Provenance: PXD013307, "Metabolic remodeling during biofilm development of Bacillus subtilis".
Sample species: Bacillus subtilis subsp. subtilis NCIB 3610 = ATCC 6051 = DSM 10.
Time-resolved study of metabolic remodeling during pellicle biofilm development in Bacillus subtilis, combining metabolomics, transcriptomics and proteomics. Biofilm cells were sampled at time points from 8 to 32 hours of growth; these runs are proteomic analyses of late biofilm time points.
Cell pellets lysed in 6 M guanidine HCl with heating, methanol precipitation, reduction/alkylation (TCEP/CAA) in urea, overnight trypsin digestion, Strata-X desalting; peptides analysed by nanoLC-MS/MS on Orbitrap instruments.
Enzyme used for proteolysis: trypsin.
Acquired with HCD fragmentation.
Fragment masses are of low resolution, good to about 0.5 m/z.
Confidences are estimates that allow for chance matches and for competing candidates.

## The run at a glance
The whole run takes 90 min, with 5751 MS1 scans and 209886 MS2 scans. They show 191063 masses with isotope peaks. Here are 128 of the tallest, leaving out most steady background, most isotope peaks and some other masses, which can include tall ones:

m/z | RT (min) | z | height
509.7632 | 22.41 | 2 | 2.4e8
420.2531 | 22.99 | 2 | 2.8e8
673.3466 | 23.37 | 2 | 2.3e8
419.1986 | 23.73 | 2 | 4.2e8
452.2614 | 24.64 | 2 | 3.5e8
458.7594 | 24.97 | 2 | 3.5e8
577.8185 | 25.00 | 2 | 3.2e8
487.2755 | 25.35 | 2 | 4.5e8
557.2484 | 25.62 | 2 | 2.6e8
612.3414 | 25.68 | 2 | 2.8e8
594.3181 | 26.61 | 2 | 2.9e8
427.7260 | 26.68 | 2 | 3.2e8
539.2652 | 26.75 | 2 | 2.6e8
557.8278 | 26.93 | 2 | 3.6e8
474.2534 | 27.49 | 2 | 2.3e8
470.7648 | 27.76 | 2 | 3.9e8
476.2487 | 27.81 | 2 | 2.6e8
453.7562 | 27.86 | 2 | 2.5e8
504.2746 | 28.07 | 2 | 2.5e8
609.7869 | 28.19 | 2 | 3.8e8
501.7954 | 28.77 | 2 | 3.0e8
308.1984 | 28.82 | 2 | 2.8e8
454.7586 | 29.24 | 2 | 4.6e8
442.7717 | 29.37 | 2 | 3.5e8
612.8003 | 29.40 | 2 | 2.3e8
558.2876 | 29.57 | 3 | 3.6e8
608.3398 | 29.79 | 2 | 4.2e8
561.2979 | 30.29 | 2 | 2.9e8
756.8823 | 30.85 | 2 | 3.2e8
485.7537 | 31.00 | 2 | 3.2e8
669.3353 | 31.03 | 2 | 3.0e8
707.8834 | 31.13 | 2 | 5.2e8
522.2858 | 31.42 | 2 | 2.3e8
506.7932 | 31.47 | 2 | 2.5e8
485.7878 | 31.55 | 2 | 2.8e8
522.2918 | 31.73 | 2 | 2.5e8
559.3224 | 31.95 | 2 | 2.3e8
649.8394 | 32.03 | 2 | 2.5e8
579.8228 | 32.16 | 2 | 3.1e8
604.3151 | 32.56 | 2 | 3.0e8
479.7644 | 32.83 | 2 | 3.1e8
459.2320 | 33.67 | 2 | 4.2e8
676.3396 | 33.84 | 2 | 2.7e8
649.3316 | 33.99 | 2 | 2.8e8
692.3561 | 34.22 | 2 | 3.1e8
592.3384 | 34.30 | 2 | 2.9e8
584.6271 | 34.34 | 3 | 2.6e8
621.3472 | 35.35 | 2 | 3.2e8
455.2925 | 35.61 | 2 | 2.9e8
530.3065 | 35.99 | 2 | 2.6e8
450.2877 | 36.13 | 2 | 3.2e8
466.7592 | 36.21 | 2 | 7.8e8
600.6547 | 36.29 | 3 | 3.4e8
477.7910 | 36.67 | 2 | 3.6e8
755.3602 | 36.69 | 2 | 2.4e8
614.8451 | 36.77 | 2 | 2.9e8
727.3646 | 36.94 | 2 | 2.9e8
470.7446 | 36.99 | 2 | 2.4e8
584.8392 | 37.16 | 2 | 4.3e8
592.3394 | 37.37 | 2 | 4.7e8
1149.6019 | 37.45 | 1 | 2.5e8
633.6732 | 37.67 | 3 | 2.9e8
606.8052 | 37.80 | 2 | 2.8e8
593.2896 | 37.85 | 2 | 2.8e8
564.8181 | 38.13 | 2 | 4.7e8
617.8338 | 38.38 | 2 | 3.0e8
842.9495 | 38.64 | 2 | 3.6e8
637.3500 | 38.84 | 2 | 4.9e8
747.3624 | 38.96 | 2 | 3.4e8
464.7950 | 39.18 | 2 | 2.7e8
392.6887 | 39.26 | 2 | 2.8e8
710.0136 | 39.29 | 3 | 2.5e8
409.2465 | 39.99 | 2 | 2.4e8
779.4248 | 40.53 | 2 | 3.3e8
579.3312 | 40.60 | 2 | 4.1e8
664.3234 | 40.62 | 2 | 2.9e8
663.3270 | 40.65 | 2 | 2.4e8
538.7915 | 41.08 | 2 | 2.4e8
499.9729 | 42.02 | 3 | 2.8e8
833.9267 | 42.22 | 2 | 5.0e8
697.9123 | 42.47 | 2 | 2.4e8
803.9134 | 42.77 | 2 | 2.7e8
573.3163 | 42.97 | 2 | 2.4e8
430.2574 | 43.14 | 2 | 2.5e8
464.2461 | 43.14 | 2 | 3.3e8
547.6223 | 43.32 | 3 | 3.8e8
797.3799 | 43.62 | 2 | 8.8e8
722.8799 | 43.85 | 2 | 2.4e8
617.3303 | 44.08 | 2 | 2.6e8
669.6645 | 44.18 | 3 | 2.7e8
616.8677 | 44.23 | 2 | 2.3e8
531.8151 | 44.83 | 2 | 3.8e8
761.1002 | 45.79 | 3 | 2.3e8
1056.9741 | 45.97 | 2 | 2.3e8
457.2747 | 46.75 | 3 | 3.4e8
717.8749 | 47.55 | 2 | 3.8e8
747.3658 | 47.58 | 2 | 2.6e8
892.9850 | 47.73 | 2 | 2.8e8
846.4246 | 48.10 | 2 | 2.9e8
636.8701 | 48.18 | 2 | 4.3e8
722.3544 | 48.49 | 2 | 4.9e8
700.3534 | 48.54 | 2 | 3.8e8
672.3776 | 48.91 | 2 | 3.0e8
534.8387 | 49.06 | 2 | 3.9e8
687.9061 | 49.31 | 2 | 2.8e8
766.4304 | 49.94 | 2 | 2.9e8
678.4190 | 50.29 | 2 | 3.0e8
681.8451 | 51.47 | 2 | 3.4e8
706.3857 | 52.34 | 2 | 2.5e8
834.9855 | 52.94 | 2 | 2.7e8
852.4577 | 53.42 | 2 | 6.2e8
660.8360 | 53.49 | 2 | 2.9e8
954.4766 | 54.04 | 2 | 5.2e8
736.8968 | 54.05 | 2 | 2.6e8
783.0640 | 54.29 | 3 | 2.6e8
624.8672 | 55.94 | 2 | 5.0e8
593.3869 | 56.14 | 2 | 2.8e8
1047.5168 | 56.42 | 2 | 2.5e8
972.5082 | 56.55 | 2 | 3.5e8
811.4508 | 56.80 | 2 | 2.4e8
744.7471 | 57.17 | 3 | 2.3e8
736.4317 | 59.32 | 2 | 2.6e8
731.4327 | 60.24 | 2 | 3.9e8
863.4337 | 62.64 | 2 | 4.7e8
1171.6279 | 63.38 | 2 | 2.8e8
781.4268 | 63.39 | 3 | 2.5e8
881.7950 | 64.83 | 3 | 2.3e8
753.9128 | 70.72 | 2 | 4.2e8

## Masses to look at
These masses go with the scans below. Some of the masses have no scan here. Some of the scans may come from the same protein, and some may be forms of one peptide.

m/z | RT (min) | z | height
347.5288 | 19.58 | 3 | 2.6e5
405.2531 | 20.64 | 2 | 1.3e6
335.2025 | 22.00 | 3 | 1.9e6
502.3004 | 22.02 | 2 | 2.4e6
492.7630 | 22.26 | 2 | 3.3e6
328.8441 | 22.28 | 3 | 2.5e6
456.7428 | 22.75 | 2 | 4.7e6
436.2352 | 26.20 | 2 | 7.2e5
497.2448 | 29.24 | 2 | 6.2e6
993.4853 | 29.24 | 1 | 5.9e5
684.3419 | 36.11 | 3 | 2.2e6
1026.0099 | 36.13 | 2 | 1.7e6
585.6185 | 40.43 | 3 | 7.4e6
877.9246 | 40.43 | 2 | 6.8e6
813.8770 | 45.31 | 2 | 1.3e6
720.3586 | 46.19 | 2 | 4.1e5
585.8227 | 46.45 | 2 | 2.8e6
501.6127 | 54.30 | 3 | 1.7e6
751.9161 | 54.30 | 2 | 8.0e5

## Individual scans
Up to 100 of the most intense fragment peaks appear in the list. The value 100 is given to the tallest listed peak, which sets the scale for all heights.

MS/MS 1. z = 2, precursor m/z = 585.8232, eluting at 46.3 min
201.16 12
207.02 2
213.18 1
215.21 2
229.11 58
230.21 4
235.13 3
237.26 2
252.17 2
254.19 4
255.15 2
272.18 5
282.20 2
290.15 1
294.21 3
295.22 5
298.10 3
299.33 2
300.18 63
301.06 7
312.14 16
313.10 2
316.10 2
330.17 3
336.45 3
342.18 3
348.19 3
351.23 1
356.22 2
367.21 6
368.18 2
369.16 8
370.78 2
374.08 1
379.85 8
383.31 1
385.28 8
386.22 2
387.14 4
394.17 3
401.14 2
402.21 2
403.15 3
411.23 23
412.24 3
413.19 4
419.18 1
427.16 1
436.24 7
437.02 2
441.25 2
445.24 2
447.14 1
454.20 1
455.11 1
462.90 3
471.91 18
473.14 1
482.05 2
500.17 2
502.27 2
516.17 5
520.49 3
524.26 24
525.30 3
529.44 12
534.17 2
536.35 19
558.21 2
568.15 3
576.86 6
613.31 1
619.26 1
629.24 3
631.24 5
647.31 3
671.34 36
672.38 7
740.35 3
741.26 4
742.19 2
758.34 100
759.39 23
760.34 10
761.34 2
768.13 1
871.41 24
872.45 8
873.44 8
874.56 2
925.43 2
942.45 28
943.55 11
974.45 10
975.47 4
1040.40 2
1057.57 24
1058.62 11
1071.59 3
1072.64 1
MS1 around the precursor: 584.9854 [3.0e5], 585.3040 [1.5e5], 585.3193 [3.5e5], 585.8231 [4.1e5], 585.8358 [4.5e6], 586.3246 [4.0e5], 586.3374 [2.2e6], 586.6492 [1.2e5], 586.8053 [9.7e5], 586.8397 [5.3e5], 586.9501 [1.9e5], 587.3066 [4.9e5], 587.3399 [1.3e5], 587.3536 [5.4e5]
Possible peptides:
#1 VPTLEEVLDR | probable
From: Glycerophosphodiester phosphodiesterase (glpQ, P37965)
Fragment matches: 272.18 [y2-H2O] | 298.10 [b3] | 385.28 [y3-H2O] | 403.15 [y3] | 411.23 [b4] | 412.24 [b4 isotope] | 502.27 [y4] | 536.35 [y9++] | 631.24 [y5] | 873.44 [y7] | 874.56 [y7 isotope] | 974.45 [y8] | 975.47 [y8 isotope] | 1071.59 [y9] | 1072.64 [y9 isotope]

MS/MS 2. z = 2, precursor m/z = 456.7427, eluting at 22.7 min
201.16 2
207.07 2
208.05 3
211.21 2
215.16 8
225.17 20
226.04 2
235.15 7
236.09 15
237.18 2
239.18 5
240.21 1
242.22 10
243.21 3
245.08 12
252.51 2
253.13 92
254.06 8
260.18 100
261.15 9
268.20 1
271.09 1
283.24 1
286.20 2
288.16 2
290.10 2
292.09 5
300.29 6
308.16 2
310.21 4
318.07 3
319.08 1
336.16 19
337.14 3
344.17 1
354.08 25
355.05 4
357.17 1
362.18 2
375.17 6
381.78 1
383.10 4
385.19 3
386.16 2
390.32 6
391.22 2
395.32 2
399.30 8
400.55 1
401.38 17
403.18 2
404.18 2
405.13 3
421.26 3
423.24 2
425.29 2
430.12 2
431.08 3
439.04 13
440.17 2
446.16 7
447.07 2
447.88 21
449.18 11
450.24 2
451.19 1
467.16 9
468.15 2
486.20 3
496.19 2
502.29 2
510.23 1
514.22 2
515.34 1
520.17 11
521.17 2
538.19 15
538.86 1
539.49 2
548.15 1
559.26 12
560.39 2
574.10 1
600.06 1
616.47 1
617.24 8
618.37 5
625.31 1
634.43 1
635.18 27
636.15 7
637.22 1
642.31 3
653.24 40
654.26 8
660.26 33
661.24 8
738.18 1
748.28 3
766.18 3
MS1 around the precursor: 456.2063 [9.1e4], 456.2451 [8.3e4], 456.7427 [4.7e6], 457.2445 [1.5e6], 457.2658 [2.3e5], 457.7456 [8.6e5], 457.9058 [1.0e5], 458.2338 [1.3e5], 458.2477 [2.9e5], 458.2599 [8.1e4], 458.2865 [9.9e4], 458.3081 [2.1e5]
Possible peptides:
#1 DHTLADIK | secure
From: Glycerophosphodiester phosphodiesterase (glpQ, P37965)
Fragment matches: 225.17 [a2 or b4-H2O++] | 242.22 [y2-H2O] | 253.13 [b2] | 260.18 [y2] | 336.16 [b3-H2O] | 354.08 [b3] | 355.05 [b3 isotope] | 375.17 [y3] | 446.16 [y4] | 447.07 [y4 isotope] | 447.88 [precursor-H2O++] | 449.18 [b4-H2O] | 450.24 [b4-H2O isotope] | 467.16 [b4] | 468.15 [b4 isotope] | 520.17 [b5-H2O] | 521.17 [b5-H2O isotope] | 538.19 [b5] | 559.26 [y5] | 560.39 [y5 isotope] | 635.18 [b6-H2O] | 636.15 [b6-H2O isotope] | 642.31 [y6-H2O] | 653.24 [b6] | 654.26 [b6 isotope] | 660.26 [y6] | 661.24 [y6 isotope] | 748.28 [b7-H2O]

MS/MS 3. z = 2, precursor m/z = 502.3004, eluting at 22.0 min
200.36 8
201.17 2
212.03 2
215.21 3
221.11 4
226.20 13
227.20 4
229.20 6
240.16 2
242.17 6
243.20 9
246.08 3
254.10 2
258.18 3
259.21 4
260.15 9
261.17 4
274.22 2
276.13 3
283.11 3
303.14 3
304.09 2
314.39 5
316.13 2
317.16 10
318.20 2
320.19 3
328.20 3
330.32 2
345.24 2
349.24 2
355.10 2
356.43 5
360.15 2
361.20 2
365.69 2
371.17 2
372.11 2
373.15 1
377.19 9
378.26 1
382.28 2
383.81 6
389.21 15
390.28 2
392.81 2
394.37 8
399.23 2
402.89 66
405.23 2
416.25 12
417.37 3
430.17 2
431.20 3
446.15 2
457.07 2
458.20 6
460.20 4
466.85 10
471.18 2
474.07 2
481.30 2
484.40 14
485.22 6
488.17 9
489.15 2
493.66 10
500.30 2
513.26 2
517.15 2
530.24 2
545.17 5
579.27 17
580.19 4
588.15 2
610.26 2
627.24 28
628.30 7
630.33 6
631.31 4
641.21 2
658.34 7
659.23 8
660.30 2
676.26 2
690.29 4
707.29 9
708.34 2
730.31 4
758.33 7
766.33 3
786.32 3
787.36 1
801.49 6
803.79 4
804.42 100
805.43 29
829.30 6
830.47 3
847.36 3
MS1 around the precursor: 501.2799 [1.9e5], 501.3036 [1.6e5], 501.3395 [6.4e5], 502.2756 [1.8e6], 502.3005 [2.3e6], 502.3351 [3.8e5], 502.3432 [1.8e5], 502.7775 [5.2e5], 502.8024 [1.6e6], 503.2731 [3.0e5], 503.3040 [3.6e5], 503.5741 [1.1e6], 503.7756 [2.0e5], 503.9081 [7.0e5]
Possible peptides:
#1 AKPQYVGLK | secure
From: Glycerophosphodiester phosphodiesterase (glpQ, P37965)
Fragment matches: 242.17 [y2-H2O] | 243.20 [y2-NH3] | 260.15 [y2] | 317.16 [y3] | 402.89 [y7++] | 416.25 [y4] | 417.37 [y4 isotope] | 466.85 [y8++] | 579.27 [y5] | 580.19 [y5 isotope] | 690.29 [y6-NH3] | 707.29 [y6] | 708.34 [y6 isotope] | 804.42 [y7] | 805.43 [y7 isotope]

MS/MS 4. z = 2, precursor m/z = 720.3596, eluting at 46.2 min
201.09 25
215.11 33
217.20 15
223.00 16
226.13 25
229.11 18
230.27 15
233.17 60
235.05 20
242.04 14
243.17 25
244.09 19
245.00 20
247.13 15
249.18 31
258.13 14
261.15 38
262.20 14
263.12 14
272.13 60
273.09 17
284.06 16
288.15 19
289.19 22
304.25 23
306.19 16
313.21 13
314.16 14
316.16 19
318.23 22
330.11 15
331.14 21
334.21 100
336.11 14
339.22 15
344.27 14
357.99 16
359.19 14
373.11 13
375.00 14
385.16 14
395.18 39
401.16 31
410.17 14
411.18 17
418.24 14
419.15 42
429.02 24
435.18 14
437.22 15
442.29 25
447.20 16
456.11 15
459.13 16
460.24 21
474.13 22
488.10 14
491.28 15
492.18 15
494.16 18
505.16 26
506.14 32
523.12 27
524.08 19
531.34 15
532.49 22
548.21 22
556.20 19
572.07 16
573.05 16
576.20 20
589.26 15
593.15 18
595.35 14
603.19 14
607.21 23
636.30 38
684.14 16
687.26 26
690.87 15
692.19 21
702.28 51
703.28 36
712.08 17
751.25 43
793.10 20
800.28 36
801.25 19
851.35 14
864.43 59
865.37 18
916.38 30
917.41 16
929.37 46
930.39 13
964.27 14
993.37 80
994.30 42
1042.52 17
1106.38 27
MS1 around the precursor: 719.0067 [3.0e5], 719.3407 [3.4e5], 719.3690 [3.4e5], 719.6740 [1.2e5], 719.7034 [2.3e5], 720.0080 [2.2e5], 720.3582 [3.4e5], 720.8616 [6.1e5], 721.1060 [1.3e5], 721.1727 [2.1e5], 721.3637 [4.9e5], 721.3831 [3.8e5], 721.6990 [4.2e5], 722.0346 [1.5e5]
Possible peptides:
#1 ADFIELDLQM[+15.9949]TK | secure
From: Glycerophosphodiester phosphodiesterase (glpQ, P37965)
Fragment matches: 306.19 [a3] | 316.16 [b3-H2O] | 334.21 [b3] | 395.18 [y3] | 419.15 [a4] | 447.20 [b4] | 523.12 [y4] | 548.21 [a5] | 576.20 [b5] | 636.30 [y5] | 751.25 [y6] | 864.43 [y7] | 865.37 [y7 isotope] | 993.37 [y8] | 994.30 [y8 isotope] | 1106.38 [y9]

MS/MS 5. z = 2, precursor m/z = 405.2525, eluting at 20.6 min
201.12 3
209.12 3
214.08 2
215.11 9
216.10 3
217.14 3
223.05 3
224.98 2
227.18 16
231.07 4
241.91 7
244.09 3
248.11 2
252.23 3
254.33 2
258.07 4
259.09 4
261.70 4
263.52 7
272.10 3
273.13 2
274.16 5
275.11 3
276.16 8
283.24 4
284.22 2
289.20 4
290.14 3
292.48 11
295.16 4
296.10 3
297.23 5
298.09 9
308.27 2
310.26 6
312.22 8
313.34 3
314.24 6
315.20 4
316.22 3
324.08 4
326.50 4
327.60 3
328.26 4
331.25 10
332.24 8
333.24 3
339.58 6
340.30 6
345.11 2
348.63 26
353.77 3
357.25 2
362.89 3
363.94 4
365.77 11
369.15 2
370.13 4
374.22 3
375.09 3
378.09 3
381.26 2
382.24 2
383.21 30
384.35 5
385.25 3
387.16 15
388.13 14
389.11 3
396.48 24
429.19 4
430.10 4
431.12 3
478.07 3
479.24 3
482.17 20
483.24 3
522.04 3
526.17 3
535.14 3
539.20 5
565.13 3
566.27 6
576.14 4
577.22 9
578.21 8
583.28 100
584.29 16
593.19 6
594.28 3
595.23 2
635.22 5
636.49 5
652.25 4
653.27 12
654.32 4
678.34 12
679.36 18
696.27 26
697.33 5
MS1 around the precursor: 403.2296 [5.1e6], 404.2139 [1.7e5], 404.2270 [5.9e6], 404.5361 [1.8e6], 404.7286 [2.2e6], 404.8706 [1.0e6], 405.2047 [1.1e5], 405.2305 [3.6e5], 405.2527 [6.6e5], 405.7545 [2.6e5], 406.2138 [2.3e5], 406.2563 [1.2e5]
Possible peptides:
#1 ILTVAHR | secure
From: Glycerophosphodiester phosphodiesterase (glpQ, P37965)
Fragment matches: 209.12 [b2-H2O] | 227.18 [b2] | 312.22 [y2] | 328.26 [b3] | 348.63 [y6++] | 383.21 [y3] | 384.35 [y3 isotope] | 396.48 [precursor-H2O++] | 482.17 [y4] | 483.24 [y4 isotope] | 583.28 [y5] | 584.29 [y5 isotope] | 678.34 [y6-H2O] | 679.36 [y6-NH3] | 696.27 [y6] | 697.33 [y6 isotope]

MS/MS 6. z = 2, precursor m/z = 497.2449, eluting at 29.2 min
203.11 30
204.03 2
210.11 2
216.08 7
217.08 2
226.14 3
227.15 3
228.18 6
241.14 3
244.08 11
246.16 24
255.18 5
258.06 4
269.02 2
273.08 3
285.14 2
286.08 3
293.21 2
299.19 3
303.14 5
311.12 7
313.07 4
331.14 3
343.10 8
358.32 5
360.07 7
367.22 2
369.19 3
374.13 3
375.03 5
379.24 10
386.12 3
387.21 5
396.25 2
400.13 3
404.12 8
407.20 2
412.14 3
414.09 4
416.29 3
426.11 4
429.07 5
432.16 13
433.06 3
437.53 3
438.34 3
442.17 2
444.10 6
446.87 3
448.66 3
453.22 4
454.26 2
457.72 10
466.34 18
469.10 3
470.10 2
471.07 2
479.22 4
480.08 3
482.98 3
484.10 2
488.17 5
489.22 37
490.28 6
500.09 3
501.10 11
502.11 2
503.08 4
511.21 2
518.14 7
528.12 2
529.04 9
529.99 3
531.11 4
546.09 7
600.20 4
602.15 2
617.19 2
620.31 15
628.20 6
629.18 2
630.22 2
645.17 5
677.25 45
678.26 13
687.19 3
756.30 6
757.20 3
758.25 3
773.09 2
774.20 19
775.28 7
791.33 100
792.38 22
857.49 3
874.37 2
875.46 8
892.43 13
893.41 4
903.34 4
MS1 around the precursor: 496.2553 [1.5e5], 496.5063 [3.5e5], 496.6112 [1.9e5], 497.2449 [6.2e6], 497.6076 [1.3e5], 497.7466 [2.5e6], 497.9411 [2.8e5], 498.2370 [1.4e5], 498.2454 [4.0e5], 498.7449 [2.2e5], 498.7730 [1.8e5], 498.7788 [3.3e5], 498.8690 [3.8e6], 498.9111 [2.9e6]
Possible peptides:
#1 TTNGMGWVK | secure
From: Glycerophosphodiester phosphodiesterase (glpQ, P37965)
Fragment matches: 203.11 [b2] | 228.18 [y2-H2O] | 246.16 [y2] | 299.19 [b3-H2O] | 374.13 [b4] | 432.16 [y3] | 433.06 [y3 isotope] | 489.22 [y4] | 490.28 [y4 isotope] | 620.31 [y5] | 677.25 [y6] | 678.26 [y6 isotope] | 791.33 [y7] | 792.38 [y7 isotope] | 874.37 [y8-H2O] | 875.46 [y8-NH3] | 892.43 [y8] | 893.41 [y8 isotope]

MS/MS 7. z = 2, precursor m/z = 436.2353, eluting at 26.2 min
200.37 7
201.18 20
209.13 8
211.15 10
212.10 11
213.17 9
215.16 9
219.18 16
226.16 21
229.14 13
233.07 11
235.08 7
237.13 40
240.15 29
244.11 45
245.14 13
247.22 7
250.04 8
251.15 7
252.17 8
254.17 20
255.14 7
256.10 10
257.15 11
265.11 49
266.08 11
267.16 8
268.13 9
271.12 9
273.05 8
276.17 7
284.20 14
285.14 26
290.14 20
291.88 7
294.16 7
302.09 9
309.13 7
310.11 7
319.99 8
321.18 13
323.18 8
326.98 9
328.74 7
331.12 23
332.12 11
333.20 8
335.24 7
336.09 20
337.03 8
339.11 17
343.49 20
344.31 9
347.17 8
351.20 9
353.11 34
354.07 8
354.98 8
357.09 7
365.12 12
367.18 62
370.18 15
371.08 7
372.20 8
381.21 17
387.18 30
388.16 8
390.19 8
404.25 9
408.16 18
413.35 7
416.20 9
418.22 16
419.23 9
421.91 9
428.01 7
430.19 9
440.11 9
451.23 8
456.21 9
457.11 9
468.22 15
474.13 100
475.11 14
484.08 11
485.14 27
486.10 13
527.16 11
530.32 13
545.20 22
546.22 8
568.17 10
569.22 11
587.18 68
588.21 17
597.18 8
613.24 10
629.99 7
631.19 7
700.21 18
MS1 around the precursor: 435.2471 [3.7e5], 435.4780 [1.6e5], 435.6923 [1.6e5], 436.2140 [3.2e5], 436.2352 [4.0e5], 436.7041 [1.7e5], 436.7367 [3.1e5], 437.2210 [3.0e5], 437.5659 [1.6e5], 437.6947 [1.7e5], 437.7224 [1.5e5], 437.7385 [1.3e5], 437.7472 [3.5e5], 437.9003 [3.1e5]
Possible peptides:
#1 GNLLSPDR | probable
From: Glycerophosphodiester phosphodiesterase (glpQ, P37965)
Fragment matches: 257.15 [a3] | 268.13 [b3-NH3] | 285.14 [b3] | 290.14 [y2] | 387.18 [y3] | 388.16 [y3 isotope] | 474.13 [y4] | 475.11 [y4 isotope] | 485.14 [b5] | 587.18 [y5] | 588.21 [y5 isotope] | 700.21 [y6]

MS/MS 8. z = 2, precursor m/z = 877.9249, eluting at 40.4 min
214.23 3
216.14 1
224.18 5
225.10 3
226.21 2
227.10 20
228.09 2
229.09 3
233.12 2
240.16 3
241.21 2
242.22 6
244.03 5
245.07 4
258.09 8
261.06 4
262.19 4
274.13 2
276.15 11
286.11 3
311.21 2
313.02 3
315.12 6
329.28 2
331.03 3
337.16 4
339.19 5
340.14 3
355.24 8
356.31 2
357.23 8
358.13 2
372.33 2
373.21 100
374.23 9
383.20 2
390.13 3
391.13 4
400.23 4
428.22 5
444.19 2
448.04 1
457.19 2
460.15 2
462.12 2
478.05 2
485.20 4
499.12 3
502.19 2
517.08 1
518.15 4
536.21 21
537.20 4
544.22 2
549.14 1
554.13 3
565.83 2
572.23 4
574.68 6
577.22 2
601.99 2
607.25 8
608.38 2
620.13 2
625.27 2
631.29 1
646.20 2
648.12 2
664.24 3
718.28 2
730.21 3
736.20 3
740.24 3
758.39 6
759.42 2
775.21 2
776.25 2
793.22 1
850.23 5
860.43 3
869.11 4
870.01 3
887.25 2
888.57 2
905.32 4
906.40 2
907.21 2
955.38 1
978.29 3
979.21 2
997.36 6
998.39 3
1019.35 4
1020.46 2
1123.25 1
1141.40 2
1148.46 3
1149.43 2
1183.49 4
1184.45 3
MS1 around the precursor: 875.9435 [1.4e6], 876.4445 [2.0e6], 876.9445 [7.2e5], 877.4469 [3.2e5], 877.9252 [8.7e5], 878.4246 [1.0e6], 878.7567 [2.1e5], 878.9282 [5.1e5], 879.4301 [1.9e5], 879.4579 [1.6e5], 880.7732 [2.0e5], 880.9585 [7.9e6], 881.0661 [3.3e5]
Possible peptides:
#1 KLDAGSWFNEAYPEK | secure
From: Glycerophosphodiester phosphodiesterase (glpQ, P37965)
Fragment matches: 214.23 [a2] | 224.18 [b2-H2O] | 242.22 [b2] | 258.09 [y2-H2O] | 276.15 [y2] | 339.19 [b3-H2O] | 355.24 [y3-H2O] | 356.31 [y3-H2O isotope] | 357.23 [b3] | 358.13 [b3 isotope] | 373.21 [y3] | 374.23 [y3 isotope] | 400.23 [a4] | 428.22 [b4] | 485.20 [b5] | 536.21 [y4] | 537.20 [y4 isotope] | 572.23 [b6] | 607.25 [y5] | 608.38 [y5 isotope] | 664.24 [y11++] | 758.39 [b7] | 759.42 [b7 isotope] | 905.32 [b8] | 906.40 [b8 isotope] | 997.36 [y8] | 998.39 [y8 isotope] | 1148.46 [b10] | 1149.43 [b10 isotope] | 1183.49 [y9] | 1184.45 [y9 isotope]

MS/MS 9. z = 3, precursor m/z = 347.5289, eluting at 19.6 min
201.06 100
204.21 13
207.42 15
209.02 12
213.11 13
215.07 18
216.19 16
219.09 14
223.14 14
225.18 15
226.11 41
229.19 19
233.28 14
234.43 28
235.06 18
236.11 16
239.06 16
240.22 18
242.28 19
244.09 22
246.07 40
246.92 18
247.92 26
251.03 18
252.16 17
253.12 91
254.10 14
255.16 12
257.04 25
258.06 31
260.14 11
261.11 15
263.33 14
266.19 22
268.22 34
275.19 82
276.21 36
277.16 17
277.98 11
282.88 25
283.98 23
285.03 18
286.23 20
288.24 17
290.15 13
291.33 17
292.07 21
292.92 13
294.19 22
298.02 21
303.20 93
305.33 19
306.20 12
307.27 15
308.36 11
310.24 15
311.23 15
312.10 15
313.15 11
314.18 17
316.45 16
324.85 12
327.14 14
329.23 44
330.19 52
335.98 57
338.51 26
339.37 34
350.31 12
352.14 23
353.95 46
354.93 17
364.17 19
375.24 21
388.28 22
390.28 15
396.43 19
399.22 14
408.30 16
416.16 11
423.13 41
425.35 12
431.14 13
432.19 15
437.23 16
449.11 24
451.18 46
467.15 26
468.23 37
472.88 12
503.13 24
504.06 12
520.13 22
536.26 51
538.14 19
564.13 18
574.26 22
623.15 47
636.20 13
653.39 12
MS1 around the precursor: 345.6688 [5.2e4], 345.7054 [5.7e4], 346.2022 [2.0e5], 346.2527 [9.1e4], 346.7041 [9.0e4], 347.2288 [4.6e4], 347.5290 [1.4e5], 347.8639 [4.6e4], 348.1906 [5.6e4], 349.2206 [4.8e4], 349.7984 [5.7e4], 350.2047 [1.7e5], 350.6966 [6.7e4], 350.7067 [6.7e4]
Compared with scan 2, this peptide measures about 128.09 Da heavier. Shared peaks include scan 2's b2, b3, b4 and b5. Moved by the same mass: that scan's y2 to 388.28 (y3 here), y4 to 574.26 (y5 here).
Possible peptides:
#1 DHTLADIKK | uncertain
From: Glycerophosphodiester phosphodiesterase (glpQ, P37965), if the peptide is right
Fragment matches: 253.12 [b2] | 275.19 [y2] | 353.95 [b3] | 388.28 [y3] | 467.15 [b4] | 538.14 [b5] | 574.26 [y5]

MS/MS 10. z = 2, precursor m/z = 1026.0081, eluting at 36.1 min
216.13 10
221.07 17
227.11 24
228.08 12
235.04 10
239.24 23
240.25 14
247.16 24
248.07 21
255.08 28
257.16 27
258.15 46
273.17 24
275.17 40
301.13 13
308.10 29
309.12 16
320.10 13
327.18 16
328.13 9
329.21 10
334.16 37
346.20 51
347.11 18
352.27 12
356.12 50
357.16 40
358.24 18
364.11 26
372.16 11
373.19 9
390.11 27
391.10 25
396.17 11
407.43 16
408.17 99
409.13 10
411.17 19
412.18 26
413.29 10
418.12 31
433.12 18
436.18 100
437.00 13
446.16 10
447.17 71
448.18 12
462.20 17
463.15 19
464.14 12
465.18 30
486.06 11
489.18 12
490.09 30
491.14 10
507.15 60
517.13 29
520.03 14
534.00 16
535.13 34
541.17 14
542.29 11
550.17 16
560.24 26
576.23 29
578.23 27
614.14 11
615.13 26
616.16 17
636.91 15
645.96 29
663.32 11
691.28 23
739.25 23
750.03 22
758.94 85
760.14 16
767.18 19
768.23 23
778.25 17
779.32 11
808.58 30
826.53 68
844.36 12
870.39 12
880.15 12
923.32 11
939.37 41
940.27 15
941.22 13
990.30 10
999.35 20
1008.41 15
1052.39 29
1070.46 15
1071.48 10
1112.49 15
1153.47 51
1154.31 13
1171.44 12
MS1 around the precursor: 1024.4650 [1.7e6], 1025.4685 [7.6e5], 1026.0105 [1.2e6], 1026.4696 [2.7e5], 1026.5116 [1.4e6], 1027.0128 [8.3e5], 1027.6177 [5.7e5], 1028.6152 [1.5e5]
Possible peptides:
#1 GASGYVPEHTILSYETAQK | secure
From: Glycerophosphodiester phosphodiesterase (glpQ, P37965)
Fragment matches: 216.13 [b3] | 255.08 [b4-H2O] | 257.16 [y2-H2O] | 273.17 [b4] | 275.17 [y2] | 346.20 [y3] | 418.12 [b5-H2O] | 436.18 [b5] | 437.00 [b5 isotope] | 447.17 [y4] | 448.18 [y4 isotope] | 507.15 [a6] | 517.13 [b6-H2O] | 535.13 [b6] | 576.23 [y5] | 614.14 [b7-H2O] | 645.96 [y11++] | 739.25 [y6] | 758.94 [y13++] | 808.58 [y14++] | 826.53 [y7] | 939.37 [y8] | 940.27 [y8 isotope] | 999.35 [b10] | 1052.39 [y9] | 1112.49 [b11] | 1153.47 [y10] | 1154.31 [y10 isotope]

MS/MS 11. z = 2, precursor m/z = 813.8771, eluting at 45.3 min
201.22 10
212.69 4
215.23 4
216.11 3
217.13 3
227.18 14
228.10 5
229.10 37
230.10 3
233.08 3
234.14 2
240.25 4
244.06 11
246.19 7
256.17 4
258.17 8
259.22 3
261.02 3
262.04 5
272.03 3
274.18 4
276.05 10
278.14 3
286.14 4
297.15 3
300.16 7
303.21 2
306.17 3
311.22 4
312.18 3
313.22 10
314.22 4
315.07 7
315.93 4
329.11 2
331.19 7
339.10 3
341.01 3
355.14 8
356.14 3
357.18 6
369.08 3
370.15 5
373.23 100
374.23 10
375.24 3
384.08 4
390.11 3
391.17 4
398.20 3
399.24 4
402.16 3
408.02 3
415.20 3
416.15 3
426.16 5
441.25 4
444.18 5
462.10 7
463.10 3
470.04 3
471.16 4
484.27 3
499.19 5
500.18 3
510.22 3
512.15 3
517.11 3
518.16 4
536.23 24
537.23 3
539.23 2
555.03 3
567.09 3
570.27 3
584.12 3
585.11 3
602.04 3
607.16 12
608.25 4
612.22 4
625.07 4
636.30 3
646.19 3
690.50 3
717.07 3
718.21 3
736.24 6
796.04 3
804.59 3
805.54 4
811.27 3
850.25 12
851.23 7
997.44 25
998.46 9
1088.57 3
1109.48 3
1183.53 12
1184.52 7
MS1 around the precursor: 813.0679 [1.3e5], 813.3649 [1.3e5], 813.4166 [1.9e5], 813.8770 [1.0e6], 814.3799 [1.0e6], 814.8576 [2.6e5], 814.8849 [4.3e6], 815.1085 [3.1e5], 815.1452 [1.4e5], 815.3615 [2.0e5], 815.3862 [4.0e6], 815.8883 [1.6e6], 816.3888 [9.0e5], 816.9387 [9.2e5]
Compared with scan 8, this peptide measures about 128.10 Da lighter. Shared peaks include that scan's y2, y3, y4, y5, y8 and y9. Shifted by that mass: that scan's b3 to 229.10 (b2 here), b4 to 300.16 (b3 here), b5 to 357.18 (b4 here), b6 to 444.18 (b5 here).
Possible peptides:
#1 LDAGSWFNEAYPEK | secure
From: Glycerophosphodiester phosphodiesterase (glpQ, P37965)
Fragment matches: 201.22 [a2] | 229.10 [b2] | 258.17 [y2-H2O] | 276.05 [y2] | 300.16 [b3] | 339.10 [b4-H2O] | 355.14 [y3-H2O] | 357.18 [b4] | 373.23 [y3] | 374.23 [y3 isotope] | 416.15 [a5] | 426.16 [b5-H2O] | 444.18 [b5] | 536.23 [y4] | 537.23 [y4 isotope] | 607.16 [y5] | 608.25 [y5 isotope] | 612.22 [b6-H2O] | 736.24 [y6] | 850.25 [y7] | 851.23 [y7 isotope] | 997.44 [y8] | 998.46 [y8 isotope] | 1183.53 [y9] | 1184.52 [y9 isotope]

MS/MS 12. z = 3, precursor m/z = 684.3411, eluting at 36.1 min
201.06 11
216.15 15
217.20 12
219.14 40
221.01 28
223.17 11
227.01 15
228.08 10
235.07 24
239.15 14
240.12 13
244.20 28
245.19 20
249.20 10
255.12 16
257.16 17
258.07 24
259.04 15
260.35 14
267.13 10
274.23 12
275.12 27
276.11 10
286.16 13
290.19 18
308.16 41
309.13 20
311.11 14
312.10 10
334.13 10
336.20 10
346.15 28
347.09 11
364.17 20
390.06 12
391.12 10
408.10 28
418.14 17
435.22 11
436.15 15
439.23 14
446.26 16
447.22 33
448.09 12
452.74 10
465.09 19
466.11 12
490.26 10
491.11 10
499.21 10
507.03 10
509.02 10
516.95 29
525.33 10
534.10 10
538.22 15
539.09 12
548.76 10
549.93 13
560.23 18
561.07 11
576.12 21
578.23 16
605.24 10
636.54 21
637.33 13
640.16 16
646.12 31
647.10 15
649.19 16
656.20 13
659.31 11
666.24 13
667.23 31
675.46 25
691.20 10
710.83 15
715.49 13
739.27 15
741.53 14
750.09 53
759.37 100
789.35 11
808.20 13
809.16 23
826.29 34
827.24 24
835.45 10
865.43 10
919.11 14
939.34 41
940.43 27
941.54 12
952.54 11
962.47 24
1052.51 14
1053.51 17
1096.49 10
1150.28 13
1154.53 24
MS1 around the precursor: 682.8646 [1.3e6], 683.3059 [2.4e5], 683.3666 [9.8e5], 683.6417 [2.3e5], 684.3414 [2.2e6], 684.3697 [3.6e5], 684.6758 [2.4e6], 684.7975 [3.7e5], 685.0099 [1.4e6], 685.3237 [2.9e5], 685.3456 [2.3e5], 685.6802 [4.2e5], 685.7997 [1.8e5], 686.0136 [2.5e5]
The same neutral mass as scan 10, in a different charge state and at about the same time. Recurring here: scan 10's y3, y4, y6, y7, y8, y9, y11++ and y13++.
Possible peptides:
#1 GASGYVPEHTILSYETAQK | secure
From: Glycerophosphodiester phosphodiesterase (glpQ, P37965)
Fragment matches: 258.07 [y2-NH3] | 275.12 [y2] | 346.15 [y3] | 418.14 [b5-H2O] | 436.15 [b5] | 447.22 [y4] | 448.09 [y4 isotope] | 646.12 [y11++] | 739.27 [y6] | 759.37 [y13++] | 826.29 [y7] | 939.34 [y8] | 940.43 [y8 isotope] | 1052.51 [y9]

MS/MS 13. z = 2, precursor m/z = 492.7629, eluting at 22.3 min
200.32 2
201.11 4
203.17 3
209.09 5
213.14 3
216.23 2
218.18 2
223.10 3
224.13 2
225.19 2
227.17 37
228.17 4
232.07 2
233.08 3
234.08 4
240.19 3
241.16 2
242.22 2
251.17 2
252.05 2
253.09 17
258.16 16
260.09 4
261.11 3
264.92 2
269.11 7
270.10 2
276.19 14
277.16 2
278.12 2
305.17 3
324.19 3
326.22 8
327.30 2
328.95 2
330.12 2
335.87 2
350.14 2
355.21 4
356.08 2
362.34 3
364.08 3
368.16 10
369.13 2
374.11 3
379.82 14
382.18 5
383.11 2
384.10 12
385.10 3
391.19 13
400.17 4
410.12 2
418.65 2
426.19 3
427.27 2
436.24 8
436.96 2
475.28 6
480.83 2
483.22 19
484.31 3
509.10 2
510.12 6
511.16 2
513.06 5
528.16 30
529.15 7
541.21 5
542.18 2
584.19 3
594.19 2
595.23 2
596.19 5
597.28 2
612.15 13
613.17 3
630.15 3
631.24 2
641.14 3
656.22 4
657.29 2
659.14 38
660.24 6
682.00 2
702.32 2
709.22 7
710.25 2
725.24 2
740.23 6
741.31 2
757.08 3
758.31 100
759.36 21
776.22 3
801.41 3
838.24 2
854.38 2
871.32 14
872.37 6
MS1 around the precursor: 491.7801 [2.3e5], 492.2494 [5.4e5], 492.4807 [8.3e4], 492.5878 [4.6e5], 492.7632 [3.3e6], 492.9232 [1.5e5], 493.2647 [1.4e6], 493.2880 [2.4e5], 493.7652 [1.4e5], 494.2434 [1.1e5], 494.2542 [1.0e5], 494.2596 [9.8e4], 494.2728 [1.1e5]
Possible peptides:
#1 LIVMHDEK | secure
From: Glycerophosphodiester phosphodiesterase (glpQ, P37965)
Fragment matches: 209.09 [b2-H2O] | 227.17 [b2] | 258.16 [y2-H2O] | 276.19 [y2] | 326.22 [b3] | 374.11 [y3-NH3] | 379.82 [y6++] | 391.19 [y3] | 528.16 [y4] | 529.15 [y4 isotope] | 659.14 [y5] | 660.24 [y5 isotope] | 758.31 [y6] | 759.36 [y6 isotope] | 871.32 [y7] | 872.37 [y7 isotope]

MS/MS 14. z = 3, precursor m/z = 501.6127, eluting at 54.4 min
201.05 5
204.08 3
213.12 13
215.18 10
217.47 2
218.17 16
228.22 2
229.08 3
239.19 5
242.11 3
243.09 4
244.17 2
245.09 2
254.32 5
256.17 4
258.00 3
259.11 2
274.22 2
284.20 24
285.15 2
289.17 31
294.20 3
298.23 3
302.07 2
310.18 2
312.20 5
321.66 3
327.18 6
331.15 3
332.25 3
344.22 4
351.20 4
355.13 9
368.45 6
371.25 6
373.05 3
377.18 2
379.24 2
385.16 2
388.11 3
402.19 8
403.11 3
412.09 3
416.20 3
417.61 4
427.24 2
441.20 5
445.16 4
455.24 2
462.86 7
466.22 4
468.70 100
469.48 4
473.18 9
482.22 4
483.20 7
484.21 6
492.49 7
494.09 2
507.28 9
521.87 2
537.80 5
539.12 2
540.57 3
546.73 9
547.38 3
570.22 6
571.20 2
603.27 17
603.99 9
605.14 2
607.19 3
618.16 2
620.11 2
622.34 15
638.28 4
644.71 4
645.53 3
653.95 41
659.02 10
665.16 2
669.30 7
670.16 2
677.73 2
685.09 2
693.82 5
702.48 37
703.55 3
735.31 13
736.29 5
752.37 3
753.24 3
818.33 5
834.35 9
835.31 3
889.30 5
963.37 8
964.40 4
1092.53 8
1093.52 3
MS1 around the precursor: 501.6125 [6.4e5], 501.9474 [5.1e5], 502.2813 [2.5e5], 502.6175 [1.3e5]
Compared with scan 1, this peptide measures about 332.18 Da heavier. The peaks in common include scan 1's b3. Shifted by that mass, divided by the ion's charge: scan 1's y3 to 735.31 (y6 here), y4 to 834.35 (y7 here), y9++ to 702.48 (y12++ here).
Possible peptides:
#1 VPTLEEVLDRFGK | secure
From: Glycerophosphodiester phosphodiesterase (glpQ, P37965)
Fragment matches: 204.08 [y2] | 298.23 [b3] | 351.20 [y3] | 468.70 [y12+++] | 473.18 [y8-H2O++] | 482.22 [y8++] | 507.28 [y4] | 546.73 [y9++] | 603.27 [y10++] | 622.34 [y5] | 653.95 [y11++] | 669.30 [b6] | 670.16 [b6 isotope] | 702.48 [y12++] | 735.31 [y6] | 736.29 [y6 isotope] | 834.35 [y7] | 835.31 [y7 isotope] | 1092.53 [y9] | 1093.52 [y9 isotope]

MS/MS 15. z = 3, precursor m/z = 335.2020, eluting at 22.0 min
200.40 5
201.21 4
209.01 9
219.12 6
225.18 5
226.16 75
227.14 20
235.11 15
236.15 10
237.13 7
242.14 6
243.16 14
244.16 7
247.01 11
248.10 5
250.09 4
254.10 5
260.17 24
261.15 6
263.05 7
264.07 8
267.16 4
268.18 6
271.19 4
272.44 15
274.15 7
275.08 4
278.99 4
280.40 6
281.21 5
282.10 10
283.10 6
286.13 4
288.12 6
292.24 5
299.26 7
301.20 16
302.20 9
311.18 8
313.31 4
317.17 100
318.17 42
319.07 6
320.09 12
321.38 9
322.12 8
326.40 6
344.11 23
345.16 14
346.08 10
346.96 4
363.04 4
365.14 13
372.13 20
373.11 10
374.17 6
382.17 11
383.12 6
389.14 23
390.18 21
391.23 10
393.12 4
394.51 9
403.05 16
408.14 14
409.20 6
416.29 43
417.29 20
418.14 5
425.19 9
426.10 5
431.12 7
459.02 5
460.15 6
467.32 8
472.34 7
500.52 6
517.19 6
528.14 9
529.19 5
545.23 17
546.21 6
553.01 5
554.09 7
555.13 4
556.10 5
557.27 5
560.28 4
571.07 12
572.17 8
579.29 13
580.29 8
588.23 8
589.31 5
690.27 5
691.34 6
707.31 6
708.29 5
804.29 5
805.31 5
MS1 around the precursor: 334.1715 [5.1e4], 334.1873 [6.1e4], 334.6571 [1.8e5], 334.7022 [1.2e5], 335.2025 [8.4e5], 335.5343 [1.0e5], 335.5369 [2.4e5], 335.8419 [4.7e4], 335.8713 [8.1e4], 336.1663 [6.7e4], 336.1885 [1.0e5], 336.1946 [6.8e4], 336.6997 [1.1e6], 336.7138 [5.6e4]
Same neutral mass as scan 3, at another charge and at about the same time. Shared peaks include scan 3's y2, y3, y4, y5, y6 and y7++.
Possible peptides:
#1 AKPQYVGLK | secure
From: Glycerophosphodiester phosphodiesterase (glpQ, P37965)
Fragment matches: 209.01 [y4++] | 243.16 [y2-NH3] | 260.17 [y2] | 317.17 [y3] | 344.11 [b6++] | 403.05 [y7++] | 416.29 [y4] | 425.19 [b4] | 579.29 [y5] | 588.23 [b5] | 707.31 [y6]

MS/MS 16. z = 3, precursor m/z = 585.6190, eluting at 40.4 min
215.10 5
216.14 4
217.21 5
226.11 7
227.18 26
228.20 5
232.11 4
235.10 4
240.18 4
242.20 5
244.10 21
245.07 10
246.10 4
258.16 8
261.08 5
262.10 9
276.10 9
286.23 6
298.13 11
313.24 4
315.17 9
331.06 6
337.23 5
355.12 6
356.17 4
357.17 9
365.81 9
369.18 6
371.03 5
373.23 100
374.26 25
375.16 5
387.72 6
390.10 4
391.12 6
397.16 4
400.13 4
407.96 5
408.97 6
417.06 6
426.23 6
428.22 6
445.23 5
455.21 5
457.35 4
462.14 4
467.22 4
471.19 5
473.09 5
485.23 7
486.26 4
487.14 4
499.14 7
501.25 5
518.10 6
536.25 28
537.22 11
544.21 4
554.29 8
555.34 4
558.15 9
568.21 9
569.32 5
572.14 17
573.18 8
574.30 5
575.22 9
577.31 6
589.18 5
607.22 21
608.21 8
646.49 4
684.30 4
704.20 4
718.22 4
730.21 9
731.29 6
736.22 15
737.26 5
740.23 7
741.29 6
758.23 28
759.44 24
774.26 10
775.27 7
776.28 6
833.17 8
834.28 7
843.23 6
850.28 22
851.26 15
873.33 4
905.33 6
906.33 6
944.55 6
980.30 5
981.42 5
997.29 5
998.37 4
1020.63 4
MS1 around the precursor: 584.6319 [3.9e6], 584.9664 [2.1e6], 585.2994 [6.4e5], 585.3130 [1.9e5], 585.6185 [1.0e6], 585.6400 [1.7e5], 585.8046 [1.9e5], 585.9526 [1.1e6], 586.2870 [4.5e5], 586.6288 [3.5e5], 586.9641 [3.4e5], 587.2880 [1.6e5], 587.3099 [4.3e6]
The same neutral mass as scan 8, in a different charge state and at about the same time. The peaks in common include scan 8's b6, b7, b8, y2, y3, y4, y5 and y8.
Possible peptides:
#1 KLDAGSWFNEAYPEK | secure
From: Glycerophosphodiester phosphodiesterase (glpQ, P37965)
Fragment matches: 242.20 [b2] | 276.10 [y2] | 357.17 [b3] | 373.23 [y3] | 374.26 [y3 isotope] | 428.22 [b4] | 485.23 [b5] | 536.25 [y4] | 537.22 [y4 isotope] | 554.29 [b6-H2O] | 572.14 [b6] | 573.18 [b6 isotope] | 575.22 [b10++] | 607.22 [y5] | 608.21 [y5 isotope] | 736.22 [y6] | 737.26 [y6 isotope] | 758.23 [b7] | 850.28 [y7] | 905.33 [b8] | 997.29 [y8]

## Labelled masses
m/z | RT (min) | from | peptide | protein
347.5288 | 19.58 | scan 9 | DHTLADIKK (uncertain) | glpQ, if the peptide is right
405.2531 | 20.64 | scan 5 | ILTVAHR | glpQ
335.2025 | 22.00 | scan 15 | AKPQYVGLK | glpQ
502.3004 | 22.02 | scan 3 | AKPQYVGLK | glpQ
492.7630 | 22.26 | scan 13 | LIVMHDEK | glpQ
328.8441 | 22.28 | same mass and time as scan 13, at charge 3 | LIVMHDEK | glpQ
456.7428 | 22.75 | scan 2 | DHTLADIK | glpQ
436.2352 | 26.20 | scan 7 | GNLLSPDR | glpQ
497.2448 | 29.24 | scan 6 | TTNGMGWVK | glpQ
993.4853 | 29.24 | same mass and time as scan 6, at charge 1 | TTNGMGWVK | glpQ
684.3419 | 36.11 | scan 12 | GASGYVPEHTILSYETAQK | glpQ
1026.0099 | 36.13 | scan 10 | GASGYVPEHTILSYETAQK | glpQ
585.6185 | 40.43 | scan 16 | KLDAGSWFNEAYPEK | glpQ
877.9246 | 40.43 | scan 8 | KLDAGSWFNEAYPEK | glpQ
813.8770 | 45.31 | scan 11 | LDAGSWFNEAYPEK | glpQ
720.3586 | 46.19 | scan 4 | ADFIELDLQM[+15.9949]TK | glpQ
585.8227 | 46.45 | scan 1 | VPTLEEVLDR | glpQ
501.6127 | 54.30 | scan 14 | VPTLEEVLDRFGK | glpQ
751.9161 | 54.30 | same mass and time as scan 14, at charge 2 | VPTLEEVLDRFGK | glpQ

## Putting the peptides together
- Scans 1, 2, 3, 4, 5, 6, 7, 8, 10, 11, 12, 13, 14, 15 and 16: 12 peptides of Glycerophosphodiester phosphodiesterase (glpQ, P37965). These scans cover residues 30-63, 66-77, 81-88 and 92-145 of its 293 residues. Scan 9 may belong here too.